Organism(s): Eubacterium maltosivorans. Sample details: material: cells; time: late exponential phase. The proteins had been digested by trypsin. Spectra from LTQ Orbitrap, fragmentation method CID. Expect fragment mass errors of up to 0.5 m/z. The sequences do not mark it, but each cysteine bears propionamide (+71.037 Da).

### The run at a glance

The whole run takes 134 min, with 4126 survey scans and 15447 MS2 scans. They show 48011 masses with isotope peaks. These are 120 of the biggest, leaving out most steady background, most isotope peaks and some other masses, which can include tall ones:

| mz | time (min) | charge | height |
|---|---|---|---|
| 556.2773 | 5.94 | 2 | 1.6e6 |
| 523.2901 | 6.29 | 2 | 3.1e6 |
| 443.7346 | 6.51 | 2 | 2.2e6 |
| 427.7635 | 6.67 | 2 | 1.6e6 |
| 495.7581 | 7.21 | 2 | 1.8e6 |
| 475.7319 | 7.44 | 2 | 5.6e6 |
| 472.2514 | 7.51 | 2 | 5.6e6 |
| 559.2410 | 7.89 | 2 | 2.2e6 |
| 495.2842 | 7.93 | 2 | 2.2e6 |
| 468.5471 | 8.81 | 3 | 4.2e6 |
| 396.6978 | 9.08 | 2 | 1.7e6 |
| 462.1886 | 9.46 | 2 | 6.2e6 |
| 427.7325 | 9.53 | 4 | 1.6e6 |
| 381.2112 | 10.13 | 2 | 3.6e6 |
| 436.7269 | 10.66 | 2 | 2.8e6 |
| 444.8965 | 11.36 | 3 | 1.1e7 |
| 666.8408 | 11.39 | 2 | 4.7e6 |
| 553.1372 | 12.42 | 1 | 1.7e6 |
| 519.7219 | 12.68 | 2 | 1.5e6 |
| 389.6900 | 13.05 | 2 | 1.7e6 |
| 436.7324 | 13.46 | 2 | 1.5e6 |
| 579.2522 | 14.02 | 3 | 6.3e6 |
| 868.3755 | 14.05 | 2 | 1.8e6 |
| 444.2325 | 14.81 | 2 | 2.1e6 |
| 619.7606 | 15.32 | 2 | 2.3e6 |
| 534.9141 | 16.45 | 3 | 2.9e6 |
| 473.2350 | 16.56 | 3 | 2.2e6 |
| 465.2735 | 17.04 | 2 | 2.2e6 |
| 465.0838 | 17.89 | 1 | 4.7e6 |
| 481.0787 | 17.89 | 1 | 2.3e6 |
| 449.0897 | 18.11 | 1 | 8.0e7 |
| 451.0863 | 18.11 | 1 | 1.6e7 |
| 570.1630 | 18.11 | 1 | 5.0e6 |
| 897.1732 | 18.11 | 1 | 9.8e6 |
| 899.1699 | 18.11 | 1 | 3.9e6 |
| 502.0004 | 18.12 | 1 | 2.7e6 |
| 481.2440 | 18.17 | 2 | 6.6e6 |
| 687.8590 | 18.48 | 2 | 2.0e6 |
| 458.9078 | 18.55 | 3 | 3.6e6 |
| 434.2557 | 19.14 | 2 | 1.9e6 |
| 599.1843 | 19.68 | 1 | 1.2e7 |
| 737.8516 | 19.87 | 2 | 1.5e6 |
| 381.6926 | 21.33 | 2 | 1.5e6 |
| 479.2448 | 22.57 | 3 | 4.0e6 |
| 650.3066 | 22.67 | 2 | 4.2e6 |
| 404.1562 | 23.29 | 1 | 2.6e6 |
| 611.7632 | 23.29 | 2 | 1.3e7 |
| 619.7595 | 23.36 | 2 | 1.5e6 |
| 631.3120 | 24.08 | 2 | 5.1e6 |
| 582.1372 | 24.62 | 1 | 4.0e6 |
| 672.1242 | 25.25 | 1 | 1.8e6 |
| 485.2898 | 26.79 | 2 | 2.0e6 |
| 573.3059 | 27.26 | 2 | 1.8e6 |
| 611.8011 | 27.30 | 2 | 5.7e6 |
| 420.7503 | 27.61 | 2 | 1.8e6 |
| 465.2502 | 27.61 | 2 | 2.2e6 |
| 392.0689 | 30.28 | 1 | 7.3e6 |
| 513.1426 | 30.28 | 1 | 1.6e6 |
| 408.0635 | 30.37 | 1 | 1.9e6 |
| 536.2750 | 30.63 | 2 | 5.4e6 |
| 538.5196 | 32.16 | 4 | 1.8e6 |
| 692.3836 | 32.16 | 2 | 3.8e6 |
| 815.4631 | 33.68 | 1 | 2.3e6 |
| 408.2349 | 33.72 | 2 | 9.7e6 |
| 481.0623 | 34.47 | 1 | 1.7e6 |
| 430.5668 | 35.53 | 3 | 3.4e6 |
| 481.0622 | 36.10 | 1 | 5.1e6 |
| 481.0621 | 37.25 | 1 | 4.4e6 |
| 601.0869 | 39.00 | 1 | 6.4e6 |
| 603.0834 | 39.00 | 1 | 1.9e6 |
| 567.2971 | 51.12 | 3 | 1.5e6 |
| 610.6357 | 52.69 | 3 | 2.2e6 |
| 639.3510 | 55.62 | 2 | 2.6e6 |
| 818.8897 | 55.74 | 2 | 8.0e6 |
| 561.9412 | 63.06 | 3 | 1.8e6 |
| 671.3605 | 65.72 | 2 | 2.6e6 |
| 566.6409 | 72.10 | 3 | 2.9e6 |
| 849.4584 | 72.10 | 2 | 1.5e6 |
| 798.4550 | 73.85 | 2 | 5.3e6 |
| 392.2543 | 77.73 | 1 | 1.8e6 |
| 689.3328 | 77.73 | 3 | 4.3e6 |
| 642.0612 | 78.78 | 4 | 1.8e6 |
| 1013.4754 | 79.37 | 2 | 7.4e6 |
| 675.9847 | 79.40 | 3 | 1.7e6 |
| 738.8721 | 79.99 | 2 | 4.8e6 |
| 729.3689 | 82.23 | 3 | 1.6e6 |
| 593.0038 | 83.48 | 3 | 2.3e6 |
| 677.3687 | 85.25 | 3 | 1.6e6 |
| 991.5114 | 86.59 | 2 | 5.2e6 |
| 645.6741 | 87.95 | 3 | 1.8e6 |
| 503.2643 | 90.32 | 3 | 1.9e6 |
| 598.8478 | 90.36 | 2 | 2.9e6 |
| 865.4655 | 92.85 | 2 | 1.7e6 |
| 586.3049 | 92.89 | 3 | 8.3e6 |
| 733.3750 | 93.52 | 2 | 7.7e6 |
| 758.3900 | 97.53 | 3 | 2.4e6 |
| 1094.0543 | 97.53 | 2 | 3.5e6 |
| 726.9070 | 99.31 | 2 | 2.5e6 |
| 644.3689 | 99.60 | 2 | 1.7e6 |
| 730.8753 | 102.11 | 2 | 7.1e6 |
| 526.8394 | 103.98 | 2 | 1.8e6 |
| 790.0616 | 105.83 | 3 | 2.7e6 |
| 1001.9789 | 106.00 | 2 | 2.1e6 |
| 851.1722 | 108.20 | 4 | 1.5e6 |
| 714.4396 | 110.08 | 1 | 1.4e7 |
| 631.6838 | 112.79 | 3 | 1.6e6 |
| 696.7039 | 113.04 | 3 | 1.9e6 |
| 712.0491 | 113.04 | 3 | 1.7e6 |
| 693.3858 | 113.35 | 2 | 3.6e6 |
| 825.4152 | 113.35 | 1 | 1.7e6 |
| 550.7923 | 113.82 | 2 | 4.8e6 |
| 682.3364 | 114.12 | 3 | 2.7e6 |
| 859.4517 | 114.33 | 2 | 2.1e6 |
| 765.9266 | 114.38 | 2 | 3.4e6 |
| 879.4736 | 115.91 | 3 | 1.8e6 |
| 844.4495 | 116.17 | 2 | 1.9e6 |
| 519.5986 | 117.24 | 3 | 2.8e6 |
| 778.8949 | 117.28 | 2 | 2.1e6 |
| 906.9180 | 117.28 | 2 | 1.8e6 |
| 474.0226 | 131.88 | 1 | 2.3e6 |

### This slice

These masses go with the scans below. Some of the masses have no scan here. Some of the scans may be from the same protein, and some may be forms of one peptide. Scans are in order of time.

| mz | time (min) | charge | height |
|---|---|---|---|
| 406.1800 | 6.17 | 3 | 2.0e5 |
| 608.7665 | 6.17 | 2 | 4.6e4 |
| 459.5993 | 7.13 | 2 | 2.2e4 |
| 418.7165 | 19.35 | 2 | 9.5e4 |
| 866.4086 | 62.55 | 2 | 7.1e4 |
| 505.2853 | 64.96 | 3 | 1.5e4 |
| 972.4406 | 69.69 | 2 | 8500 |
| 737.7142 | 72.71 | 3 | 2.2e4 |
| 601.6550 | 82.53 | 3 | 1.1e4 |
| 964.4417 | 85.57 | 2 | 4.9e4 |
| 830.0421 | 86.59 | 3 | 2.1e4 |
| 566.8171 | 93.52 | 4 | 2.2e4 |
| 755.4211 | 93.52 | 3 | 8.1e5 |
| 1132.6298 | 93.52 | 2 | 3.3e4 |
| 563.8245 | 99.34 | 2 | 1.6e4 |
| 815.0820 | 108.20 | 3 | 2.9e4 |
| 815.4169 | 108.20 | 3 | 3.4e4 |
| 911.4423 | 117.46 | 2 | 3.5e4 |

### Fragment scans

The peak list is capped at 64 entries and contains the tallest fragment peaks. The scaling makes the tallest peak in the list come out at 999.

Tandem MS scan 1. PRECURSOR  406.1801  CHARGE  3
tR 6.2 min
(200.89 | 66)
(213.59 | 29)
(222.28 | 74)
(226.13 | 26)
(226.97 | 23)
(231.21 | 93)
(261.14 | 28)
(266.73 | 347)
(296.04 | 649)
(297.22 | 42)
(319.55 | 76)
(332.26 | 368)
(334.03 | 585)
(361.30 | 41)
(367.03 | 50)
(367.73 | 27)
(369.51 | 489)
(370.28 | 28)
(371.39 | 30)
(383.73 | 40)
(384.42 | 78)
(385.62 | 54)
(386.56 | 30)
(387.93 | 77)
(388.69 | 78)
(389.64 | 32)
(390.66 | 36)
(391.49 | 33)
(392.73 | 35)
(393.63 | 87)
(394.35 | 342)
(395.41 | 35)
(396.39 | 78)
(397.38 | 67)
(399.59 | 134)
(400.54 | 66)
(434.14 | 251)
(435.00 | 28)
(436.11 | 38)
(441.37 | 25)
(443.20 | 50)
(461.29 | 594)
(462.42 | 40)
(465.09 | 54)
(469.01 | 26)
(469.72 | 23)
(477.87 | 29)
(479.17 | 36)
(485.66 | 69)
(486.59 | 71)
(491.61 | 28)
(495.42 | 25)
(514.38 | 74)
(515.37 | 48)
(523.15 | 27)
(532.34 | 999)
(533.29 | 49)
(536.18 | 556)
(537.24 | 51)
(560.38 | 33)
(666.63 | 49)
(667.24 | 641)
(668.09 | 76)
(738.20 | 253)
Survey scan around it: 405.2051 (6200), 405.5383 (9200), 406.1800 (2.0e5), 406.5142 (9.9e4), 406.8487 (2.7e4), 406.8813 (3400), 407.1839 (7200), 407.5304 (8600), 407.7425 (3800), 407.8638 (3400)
Assignment: EDTHAMAEANK
ID confidence: 99%
Could also be: none close
Annotation:
- y4 2+, 231.21
- y2, 261.14
- y5 2+, 266.73
- y3, 332.26
- b8-H2O 2+, 434.14
- y4, 461.29
- y4 isotope, 462.42
- y5, 532.34
- y5 isotope, 533.29
- b10 2+, 536.18
- b7-H2O, 738.20

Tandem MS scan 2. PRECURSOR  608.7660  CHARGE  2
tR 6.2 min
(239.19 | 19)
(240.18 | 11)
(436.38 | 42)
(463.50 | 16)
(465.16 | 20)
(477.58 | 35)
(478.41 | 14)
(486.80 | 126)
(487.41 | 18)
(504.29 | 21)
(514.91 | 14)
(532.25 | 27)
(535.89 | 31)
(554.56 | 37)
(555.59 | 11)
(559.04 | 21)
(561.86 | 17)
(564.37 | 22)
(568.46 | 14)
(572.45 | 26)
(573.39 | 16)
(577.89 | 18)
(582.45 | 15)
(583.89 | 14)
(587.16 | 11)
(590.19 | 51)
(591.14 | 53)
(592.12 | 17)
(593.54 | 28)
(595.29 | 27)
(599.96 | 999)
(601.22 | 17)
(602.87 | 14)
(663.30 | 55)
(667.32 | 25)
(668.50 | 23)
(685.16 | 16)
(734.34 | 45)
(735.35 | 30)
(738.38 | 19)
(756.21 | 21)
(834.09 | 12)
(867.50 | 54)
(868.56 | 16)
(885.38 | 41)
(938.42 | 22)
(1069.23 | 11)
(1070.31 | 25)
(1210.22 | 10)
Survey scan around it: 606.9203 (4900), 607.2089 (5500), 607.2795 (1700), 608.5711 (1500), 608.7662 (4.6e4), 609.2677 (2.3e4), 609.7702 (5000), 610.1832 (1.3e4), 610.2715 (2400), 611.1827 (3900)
Assignment: EDTHAMAEANK
ID confidence: 99%
Could also be: none close
Annotation:
- y8 2+, 436.38
- b4-H2O, 465.16
- y9 2+, 486.80
- y5, 532.25
- precursor-H2O 2+, 599.96
- y6, 663.30
- b6-H2O, 667.32
- y7, 734.34
- b7, 756.21
- b8, 885.38
- b9-H2O, 938.42

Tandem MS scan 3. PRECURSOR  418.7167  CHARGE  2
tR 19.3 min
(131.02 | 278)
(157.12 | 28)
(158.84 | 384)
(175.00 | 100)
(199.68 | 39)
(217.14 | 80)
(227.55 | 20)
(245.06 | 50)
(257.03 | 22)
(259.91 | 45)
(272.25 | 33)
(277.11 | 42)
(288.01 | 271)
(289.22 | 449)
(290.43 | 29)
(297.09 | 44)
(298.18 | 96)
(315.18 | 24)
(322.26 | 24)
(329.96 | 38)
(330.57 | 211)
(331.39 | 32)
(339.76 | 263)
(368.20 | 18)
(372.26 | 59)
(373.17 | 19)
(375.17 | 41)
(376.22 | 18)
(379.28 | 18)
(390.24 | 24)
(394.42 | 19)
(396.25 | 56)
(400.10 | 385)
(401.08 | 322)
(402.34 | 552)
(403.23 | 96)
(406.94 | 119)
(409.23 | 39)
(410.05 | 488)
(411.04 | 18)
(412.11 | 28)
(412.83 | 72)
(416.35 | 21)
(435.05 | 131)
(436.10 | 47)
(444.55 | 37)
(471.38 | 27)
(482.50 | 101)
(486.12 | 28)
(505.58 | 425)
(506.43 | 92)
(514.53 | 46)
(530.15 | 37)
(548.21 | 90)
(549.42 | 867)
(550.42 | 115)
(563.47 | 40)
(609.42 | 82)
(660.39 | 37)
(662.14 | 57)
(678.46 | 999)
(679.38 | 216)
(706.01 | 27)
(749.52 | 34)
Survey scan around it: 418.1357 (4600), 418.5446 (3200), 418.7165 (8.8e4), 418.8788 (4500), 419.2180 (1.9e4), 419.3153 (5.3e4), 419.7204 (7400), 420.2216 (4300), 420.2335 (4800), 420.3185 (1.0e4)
Assignment: SAEFINR
ID confidence: 99%
Could also be: none close
Annotation:
- a2, 131.02
- y1-H2O, 157.12
- b2, 158.84
- y1, 175.00
- b3, 288.01
- y2, 289.22
- y5 2+, 339.76
- y3, 402.34
- y3 isotope, 403.23
- precursor-H2O 2+, 410.05
- b4, 435.05
- b4 isotope, 436.10
- b5-H2O, 530.15
- b5, 548.21
- y4, 549.42
- y4 isotope, 550.42
- y5-H2O, 660.39
- b6, 662.14
- y5, 678.46
- y5 isotope, 679.38

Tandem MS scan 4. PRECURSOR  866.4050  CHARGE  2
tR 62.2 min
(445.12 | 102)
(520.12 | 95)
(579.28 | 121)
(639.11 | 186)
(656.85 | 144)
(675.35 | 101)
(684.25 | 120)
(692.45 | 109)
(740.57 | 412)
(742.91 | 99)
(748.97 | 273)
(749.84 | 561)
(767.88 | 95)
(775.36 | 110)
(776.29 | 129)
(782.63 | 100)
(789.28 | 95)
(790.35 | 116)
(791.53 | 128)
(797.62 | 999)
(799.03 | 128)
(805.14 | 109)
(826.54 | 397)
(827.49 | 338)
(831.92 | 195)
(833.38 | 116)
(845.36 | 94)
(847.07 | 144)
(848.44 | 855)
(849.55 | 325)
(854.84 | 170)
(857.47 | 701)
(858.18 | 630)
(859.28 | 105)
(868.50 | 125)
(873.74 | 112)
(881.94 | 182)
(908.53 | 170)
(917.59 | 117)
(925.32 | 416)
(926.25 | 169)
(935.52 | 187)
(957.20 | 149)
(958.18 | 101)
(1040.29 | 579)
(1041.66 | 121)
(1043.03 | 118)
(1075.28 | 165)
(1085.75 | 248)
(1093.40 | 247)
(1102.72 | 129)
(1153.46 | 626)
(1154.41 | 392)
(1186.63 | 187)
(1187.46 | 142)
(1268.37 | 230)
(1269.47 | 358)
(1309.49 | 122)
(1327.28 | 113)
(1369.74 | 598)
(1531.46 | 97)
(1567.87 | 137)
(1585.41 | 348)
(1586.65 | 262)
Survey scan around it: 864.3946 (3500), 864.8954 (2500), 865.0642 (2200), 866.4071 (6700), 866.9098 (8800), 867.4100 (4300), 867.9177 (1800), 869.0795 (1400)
Assignment: YAQTDLDQGTTDYLK
ID confidence: 99%
Could also be: none close
Annotation:
- y4-H2O, 520.12
- b5, 579.28
- y5, 639.11
- b6-NH3, 675.35
- b6, 692.45
- y6 or y13-H2O 2+, 740.57
- y13 2+, 749.84
- b7-H2O, 789.28
- b7-NH3, 790.35
- y7, 797.62
- precursor-H2O 2+, 857.47
- precursor-NH3 2+, 858.18
- y8, 925.32
- y8 isotope, 926.25
- y9, 1040.29
- b10-H2O, 1075.28
- b10, 1093.40
- y10, 1153.46
- y10 isotope, 1154.41
- y11, 1268.37
- b12, 1309.49
- y12, 1369.74
- b14, 1585.41

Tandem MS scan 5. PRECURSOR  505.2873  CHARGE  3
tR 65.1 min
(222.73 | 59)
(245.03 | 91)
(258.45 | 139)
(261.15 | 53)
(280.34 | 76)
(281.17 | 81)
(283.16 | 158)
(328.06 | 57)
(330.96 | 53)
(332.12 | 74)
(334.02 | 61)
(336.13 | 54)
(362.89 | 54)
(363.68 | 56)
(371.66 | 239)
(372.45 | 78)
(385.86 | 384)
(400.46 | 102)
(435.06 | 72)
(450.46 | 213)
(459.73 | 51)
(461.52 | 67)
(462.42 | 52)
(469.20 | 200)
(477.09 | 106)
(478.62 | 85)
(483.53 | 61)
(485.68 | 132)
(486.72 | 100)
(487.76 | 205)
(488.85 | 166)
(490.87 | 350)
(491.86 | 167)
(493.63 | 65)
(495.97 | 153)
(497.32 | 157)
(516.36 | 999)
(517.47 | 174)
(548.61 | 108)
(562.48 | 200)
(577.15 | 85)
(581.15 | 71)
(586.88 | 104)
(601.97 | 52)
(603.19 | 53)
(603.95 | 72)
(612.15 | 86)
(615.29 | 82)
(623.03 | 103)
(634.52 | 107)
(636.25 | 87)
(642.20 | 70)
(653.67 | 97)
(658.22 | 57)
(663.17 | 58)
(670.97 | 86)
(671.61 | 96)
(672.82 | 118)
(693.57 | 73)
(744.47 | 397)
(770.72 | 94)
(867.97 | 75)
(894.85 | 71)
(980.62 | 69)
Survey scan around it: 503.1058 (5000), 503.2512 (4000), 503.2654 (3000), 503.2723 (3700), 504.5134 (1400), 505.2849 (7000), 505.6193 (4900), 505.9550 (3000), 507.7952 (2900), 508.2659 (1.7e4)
Assignment: KKDGEIVEVPMLR
ID confidence: 99%
Could also be: none close
Annotation:
- b6 2+, 336.13
- b7 2+, 385.86
- b8 2+, 450.46
- b9-H2O 2+, 490.87
- y4, 516.36
- y4 isotope, 517.47
- b10 2+, 548.61
- y5, 615.29
- y12 2+, 693.57
- y6, 744.47
- b9-H2O, 980.62

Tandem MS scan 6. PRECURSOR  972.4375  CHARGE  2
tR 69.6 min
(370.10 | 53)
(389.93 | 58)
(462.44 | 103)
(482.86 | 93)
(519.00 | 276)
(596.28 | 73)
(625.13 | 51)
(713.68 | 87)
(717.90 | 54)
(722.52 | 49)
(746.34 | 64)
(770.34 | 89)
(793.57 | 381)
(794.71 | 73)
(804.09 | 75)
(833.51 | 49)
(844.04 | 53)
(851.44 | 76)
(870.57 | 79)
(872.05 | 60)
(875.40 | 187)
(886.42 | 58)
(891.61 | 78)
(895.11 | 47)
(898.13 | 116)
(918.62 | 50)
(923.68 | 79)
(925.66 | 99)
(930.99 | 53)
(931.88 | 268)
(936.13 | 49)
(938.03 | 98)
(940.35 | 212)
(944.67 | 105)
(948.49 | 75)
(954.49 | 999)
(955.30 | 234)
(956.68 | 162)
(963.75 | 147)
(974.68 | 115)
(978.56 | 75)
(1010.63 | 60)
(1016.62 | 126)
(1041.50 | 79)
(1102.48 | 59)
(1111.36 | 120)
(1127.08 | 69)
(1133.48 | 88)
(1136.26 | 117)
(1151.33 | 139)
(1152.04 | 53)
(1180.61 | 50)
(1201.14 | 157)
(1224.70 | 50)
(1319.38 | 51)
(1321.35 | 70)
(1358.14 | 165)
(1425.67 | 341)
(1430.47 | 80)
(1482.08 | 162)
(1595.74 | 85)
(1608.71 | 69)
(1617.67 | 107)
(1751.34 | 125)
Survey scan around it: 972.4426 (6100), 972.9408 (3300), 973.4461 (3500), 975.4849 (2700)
Assignment: LEEM(ox)PGEEGYPAYLSSR
ID confidence: 99%
Could also be: none close
Annotation:
- y4, 462.44
- b4, 519.00
- y13 2+, 713.68
- y7, 793.57
- y7 isotope, 794.71
- y15 2+, 851.44
- y8, 956.68
- precursor-H2O 2+, 963.75
- b10-H2O, 1133.48
- b10, 1151.33
- y13, 1425.67
- b14, 1595.74

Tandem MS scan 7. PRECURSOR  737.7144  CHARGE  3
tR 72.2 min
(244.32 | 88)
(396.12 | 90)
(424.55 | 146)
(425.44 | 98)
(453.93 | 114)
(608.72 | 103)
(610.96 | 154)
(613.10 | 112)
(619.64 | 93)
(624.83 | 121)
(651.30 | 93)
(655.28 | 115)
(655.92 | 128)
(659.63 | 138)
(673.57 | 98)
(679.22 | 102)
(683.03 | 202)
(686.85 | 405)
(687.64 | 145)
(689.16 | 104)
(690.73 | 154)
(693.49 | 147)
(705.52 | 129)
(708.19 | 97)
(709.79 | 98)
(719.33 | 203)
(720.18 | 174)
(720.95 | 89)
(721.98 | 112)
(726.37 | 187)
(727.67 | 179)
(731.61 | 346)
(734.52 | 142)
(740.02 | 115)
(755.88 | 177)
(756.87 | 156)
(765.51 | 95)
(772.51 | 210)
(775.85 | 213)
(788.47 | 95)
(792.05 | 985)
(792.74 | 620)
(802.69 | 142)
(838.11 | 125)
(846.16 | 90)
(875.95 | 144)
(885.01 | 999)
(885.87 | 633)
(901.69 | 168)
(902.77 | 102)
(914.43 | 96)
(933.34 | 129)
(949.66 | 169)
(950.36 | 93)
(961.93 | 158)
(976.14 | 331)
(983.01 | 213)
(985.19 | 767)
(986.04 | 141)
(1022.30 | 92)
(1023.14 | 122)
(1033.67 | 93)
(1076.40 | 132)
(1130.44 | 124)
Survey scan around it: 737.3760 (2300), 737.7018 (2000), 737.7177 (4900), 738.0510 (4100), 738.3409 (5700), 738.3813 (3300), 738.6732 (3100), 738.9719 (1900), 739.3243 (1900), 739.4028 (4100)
Assignment: QIAEWPLPERPKDEYNPK with an M+1 precursor
ID confidence: 90%
Could also be: Q(deam)IAEWPLPERPKDEYNPK (10%)
The extra dalton could be deamidation or an isotope peak.
Annotation, assuming the first:
- y2, 244.32
- b10 2+, 610.96
- b11 2+, 659.63
- y11 2+, 686.85
- precursor-H2O 3+, 731.61
- y6, 765.51
- y13 2+, 792.05
- y14 2+, 885.01
- y15 2+, 949.66
- y16 2+, 985.19

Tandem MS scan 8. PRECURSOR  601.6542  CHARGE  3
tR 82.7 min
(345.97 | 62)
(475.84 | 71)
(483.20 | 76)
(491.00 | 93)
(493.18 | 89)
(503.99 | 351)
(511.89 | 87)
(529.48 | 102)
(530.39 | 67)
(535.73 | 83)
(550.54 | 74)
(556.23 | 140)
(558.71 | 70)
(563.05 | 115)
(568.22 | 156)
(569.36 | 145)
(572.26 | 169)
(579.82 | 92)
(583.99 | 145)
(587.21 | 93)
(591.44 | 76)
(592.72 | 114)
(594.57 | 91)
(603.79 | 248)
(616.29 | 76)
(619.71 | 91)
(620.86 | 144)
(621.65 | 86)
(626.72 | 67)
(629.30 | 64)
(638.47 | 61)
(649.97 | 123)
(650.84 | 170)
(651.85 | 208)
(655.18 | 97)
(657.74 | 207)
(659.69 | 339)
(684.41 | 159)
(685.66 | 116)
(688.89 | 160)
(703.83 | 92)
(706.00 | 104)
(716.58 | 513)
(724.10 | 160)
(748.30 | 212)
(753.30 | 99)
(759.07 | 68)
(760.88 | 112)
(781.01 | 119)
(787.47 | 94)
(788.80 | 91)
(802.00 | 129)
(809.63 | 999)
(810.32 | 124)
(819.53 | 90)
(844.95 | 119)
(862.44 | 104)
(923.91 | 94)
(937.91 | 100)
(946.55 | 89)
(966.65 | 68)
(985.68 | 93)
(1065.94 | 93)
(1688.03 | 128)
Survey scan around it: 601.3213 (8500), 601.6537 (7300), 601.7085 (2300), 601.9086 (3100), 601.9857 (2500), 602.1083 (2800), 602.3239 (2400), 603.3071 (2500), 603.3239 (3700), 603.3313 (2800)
Assignment: LAGEIMDALNNSGAAVKK with an M+1 precursor
ID confidence: 90%
Could also be: none close
Annotation:
- b11-H2O 2+, 563.05
- b11 2+, 572.26
- y12 2+, 594.57
- y13-H2O 2+, 650.84
- y13 2+, 659.69
- b15-H2O 2+, 706.00
- y14 2+, 716.58
- y15 2+, 781.01
- y16 2+, 809.63
- b17-H2O 2+, 819.53
- y17 2+, 844.95

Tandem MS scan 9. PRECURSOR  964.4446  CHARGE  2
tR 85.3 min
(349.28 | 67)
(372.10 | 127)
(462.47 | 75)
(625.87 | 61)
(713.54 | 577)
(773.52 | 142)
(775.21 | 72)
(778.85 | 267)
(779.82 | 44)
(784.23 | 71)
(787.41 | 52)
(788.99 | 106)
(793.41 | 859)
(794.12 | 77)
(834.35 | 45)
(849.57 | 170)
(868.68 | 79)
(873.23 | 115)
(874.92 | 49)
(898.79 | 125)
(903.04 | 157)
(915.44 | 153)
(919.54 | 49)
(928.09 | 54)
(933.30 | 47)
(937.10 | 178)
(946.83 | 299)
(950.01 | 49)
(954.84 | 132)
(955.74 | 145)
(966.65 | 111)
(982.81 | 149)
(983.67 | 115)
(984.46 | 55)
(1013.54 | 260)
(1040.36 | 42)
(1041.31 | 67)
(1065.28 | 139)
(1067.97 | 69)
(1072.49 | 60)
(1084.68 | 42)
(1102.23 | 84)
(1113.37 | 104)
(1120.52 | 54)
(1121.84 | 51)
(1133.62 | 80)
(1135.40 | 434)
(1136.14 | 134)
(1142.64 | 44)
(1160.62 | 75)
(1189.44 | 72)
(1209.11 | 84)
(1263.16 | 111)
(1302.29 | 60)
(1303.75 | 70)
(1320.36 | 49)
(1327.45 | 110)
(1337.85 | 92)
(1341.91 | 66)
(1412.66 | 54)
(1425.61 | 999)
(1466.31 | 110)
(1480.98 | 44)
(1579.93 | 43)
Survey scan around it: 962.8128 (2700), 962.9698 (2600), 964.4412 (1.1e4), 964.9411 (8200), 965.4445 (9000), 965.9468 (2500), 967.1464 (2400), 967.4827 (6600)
Compared with scan 6, the neutral mass is about 15.99 Da lighter. Recurring here: scan 6's y7, y13 and y13 2+. Shifted by that mass: scan 6's b10 to 1135.40.
Assignment: LEEMPGEEGYPAYLSSR
ID confidence: 99%
Could also be: none close
Annotation:
- y3, 349.28
- b3, 372.10
- y13 2+, 713.54
- y14 2+, 778.85
- y7, 793.41
- b8, 915.44
- y9, 1013.54
- b10, 1135.40
- y10, 1142.64
- y13, 1425.61

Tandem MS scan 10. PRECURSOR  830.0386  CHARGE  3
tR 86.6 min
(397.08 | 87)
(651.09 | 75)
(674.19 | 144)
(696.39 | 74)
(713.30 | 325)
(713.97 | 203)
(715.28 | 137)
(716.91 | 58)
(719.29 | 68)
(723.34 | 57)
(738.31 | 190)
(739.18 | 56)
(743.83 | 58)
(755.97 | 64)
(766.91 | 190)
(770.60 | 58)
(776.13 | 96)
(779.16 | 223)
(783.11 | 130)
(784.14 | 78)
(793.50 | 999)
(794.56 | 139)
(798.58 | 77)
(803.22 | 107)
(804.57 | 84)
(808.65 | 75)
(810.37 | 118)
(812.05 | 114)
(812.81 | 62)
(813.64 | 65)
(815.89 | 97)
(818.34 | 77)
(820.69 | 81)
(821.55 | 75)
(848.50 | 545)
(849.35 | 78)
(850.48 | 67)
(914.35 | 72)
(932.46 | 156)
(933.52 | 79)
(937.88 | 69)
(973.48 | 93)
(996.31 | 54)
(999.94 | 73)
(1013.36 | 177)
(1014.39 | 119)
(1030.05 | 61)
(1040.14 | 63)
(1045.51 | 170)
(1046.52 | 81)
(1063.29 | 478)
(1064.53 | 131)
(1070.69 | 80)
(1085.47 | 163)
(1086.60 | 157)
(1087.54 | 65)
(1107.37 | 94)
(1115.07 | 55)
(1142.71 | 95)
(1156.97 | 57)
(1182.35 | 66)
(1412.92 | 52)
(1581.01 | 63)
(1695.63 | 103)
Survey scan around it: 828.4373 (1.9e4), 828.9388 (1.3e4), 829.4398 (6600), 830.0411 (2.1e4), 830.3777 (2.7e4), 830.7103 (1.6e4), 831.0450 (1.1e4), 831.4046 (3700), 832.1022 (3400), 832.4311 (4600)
Relative to scan 9, the neutral mass is about 560.22 Da heavier. Shared peaks include that scan's y7, y9, y13 2+ and y14 2+. Shifted by that mass: that scan's b10 to 1695.63 (b15 here).
Assignment: EMSGRLEEMPGEEGYPAYLSSR
ID confidence: 99%
Could also be: none close
Annotation:
- y7 2+, 397.08
- b6, 674.19
- y6, 696.39
- y13 2+, 713.30
- b13 2+, 738.31
- b14 2+, 766.91
- y14 2+, 779.16
- y7, 793.50
- y7 isotope, 794.56
- b7, 803.22
- b15 2+, 848.50
- b8-H2O, 914.35
- b17 2+, 932.46
- y9-NH3, 996.31
- y9, 1013.36
- y9 isotope, 1014.39
- b9, 1063.29
- b19 2+ or y19 2+, 1070.69
- b15, 1695.63

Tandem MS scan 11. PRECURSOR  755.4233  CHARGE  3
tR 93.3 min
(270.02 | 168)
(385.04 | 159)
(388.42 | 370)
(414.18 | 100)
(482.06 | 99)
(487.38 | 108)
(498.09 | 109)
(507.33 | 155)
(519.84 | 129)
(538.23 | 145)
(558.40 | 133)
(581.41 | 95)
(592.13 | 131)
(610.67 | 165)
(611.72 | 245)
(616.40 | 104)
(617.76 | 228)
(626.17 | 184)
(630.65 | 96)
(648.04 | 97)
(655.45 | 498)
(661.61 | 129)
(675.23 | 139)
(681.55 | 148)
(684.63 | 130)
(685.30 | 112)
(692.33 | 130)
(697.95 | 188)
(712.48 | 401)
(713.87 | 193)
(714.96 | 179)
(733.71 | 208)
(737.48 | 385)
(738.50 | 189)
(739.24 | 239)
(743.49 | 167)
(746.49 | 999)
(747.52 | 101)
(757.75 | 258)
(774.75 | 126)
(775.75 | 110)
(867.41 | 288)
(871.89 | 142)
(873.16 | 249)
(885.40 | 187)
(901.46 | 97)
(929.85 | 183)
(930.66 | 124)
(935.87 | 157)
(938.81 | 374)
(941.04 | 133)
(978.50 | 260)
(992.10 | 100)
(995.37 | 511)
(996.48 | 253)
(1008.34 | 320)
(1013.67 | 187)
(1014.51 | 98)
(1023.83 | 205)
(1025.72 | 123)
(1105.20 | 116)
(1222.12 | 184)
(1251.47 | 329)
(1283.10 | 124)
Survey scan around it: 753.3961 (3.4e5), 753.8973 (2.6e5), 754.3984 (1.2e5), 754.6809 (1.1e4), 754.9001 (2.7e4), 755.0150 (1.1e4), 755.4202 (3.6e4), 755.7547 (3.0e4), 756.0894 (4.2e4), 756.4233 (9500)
Assignment: GDVLKPGDVIGTVQETPAVLQK
ID confidence: 99%
Could also be: none close
Annotation:
- b4, 385.04
- y3, 388.42
- y4, 487.38
- b10 2+, 498.09
- y9 2+, 507.33
- y5, 558.40
- y6, 655.45
- b14-H2O 2+, 681.55
- y13 2+ or y20-H2O 3+, 692.33
- y8, 885.40
- b19 2+, 938.81
- b20 2+, 995.37
- y9, 1013.67
- y9 isotope, 1014.51
- b13, 1251.47

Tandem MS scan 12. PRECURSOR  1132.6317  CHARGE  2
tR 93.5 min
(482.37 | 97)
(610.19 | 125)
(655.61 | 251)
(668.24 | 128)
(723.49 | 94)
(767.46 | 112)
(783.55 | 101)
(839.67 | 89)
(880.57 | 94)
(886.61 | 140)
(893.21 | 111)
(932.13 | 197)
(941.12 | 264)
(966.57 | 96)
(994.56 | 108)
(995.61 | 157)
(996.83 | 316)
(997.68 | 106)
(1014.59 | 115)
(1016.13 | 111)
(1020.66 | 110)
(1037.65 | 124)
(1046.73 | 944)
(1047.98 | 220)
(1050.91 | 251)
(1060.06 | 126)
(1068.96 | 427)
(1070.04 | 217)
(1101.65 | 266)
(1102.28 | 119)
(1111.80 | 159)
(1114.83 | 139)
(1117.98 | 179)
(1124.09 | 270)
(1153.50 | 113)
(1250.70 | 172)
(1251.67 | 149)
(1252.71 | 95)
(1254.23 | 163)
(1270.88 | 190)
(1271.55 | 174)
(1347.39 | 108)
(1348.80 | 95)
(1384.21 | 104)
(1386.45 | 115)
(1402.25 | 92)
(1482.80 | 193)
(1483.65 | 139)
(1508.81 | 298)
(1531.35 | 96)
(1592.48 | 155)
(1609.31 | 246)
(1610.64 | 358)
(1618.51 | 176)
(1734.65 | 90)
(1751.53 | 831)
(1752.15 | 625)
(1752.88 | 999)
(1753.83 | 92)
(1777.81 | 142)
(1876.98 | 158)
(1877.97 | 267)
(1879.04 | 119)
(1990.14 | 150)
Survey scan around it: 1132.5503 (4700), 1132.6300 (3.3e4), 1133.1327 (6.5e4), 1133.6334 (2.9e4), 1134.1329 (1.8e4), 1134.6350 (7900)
Assignment: GDVLKPGDVIGTVQETPAVLQK
ID confidence: 99%
Could also be: none close
Annotation:
- y6, 655.61
- a10, 966.57
- b10, 994.56
- y9-H2O or b20 2+, 995.61
- y20 2+, 1046.73
- y12, 1270.88
- y14, 1482.80
- y14 isotope, 1483.65
- b15, 1508.81
- y17, 1752.15
- b19, 1876.98
- b20, 1990.14

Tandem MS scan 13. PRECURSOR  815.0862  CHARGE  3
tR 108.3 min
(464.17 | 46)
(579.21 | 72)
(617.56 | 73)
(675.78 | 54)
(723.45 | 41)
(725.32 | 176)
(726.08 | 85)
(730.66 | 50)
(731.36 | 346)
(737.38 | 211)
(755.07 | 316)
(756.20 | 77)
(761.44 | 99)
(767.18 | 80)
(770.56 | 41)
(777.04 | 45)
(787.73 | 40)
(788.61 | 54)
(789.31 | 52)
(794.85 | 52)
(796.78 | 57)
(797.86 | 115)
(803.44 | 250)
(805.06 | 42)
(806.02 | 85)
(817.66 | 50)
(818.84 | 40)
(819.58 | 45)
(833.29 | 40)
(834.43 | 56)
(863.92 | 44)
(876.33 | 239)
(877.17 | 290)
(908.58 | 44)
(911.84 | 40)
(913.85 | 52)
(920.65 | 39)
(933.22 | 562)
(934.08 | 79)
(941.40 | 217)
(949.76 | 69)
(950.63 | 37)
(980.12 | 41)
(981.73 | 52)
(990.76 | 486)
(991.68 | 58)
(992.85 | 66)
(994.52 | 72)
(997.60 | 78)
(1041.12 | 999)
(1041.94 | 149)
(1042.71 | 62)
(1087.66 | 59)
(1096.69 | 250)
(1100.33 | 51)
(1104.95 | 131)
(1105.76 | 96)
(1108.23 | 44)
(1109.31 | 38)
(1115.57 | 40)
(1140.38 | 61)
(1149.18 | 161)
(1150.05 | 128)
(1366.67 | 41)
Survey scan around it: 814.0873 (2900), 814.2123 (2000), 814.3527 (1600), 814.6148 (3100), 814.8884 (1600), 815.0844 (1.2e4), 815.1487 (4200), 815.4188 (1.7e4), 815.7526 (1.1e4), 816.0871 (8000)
Assignment: YAQTDLDQGTTDYLKLAAASGIK
ID confidence: 99%
Could also be: none close
Annotation:
- b4, 464.17
- b5, 579.21
- y15 2+, 755.07
- b7-H2O, 789.31
- y17 2+, 876.33
- y18 2+, 933.22
- y19 2+, 990.76
- y20 2+, 1041.12
- y21 2+, 1104.95
- b22 2+, 1149.18

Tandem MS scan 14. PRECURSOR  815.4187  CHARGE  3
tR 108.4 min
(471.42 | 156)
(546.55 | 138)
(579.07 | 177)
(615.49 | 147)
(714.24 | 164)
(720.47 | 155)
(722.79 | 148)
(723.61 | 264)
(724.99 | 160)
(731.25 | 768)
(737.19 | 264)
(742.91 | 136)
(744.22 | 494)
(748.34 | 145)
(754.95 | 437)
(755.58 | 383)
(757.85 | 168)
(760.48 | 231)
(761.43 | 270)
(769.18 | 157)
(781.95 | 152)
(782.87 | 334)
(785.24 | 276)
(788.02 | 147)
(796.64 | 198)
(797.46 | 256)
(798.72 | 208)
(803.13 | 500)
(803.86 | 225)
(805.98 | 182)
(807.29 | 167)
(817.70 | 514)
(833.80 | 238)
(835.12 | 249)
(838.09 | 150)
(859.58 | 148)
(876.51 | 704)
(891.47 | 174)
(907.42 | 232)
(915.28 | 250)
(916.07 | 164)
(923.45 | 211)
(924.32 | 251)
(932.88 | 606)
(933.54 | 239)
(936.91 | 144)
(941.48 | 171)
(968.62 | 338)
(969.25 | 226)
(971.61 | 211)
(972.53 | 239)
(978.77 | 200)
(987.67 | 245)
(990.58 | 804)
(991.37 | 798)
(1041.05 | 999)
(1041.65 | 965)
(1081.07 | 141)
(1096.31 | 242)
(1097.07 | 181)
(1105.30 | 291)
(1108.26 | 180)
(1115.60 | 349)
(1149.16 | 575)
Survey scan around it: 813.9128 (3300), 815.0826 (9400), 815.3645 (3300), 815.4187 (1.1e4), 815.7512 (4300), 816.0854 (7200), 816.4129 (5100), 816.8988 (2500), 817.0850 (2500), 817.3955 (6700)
Assignment: YAQTDLDQGTTDYLKLAAASGIK with an M+1 precursor
ID confidence: 90%
Could also be: none close
Annotation:
- y16 3+ or y6, 546.55
- b13 2+ or y21 3+, 737.19
- y15 2+, 754.95
- b7, 807.29
- y17 2+, 876.51
- y18 2+, 932.88
- y10, 971.61
- y19 2+, 990.58
- y20 2+, 1041.05
- y21 2+, 1105.30
- b22 2+, 1149.16

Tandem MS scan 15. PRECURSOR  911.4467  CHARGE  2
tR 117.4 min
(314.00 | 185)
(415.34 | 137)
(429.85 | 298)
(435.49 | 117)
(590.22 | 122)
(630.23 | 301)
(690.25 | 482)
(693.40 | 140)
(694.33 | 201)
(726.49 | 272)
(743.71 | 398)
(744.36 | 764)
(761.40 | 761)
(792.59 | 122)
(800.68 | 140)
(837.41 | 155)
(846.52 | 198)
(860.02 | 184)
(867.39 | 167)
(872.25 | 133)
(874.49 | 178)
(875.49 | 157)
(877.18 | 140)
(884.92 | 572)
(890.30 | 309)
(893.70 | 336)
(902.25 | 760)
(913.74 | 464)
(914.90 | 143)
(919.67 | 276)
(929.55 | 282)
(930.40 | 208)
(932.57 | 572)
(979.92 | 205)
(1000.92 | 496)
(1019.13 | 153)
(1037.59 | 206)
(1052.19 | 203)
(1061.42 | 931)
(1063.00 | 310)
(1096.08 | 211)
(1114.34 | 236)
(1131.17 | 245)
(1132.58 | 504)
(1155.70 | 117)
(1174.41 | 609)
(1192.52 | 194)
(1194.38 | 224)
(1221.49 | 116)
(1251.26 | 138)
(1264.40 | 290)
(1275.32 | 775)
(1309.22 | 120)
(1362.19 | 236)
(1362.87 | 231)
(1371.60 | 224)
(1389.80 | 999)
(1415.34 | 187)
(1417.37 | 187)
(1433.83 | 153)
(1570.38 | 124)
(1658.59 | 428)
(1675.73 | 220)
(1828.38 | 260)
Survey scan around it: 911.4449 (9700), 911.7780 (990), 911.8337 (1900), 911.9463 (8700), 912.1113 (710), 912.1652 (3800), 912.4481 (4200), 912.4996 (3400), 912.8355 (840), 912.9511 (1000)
Assignment: GFEVNTLEELDDALEK
ID confidence: 99%
Could also be: none close
Annotation:
- b6-H2O, 630.23
- y6, 690.25
- b7-NH3, 744.36
- b7, 761.40
- b8-H2O, 872.25
- b8, 890.30
- precursor-H2O 2+, 902.25
- y8, 932.57
- y9, 1061.42
- b10-H2O, 1114.34
- b10, 1132.58
- y10, 1174.41
- y11, 1275.32
- y12-H2O, 1371.60
- y12, 1389.80
- b15, 1675.73

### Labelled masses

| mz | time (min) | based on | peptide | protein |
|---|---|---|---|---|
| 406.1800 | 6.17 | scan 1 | EDTHAMAEANK | rpsG |
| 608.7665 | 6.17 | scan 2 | EDTHAMAEANK | rpsG |
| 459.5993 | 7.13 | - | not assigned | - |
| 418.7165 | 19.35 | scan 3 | SAEFINR | ilvB |
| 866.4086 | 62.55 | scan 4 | YAQTDLDQGTTDYLK | ilvB |
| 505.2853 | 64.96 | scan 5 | KKDGEIVEVPMLR | atpA |
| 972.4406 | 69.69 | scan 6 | LEEM(ox)PGEEGYPAYLSSR | atpA |
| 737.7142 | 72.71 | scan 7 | QIAEWPLPERPKDEYNPK with an M+1 precursor | ilvB |
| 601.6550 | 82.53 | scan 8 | LAGEIMDALNNSGAAVKK with an M+1 precursor | rpsG |
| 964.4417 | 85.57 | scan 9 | LEEMPGEEGYPAYLSSR | atpA |
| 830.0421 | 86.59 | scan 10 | EMSGRLEEMPGEEGYPAYLSSR | atpA |
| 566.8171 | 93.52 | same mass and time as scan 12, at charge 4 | GDVLKPGDVIGTVQETPAVLQK | atpA |
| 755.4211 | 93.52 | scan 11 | GDVLKPGDVIGTVQETPAVLQK | atpA |
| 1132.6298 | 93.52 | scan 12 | GDVLKPGDVIGTVQETPAVLQK | atpA |
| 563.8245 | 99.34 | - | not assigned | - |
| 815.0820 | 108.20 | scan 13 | YAQTDLDQGTTDYLKLAAASGIK | ilvB |
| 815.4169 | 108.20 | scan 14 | YAQTDLDQGTTDYLKLAAASGIK with an M+1 precursor | ilvB |
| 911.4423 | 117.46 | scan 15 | GFEVNTLEELDDALEK | ilvB |

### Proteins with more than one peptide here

- Scans 1, 2 and 8: 2 peptides of Small ribosomal subunit protein uS7 (rpsG, A0A4P9C8U5). These scans cover residues 120-137 and 139-149 of its 156 residues.
- Scans 3, 4, 7, 13, 14 and 15: 5 peptides of Acetolactate synthase (ilvB, A0A4P9C821). These scans cover residues 200-206, 347-364 and 481-519 of its 555 residues.
- Scans 5, 6, 9, 10, 11 and 12: 4 peptides of V-type ATP synthase alpha chain (atpA, A0A4P9CF48). These scans cover residues 127-148, 178-190 and 341-362 of its 592 residues.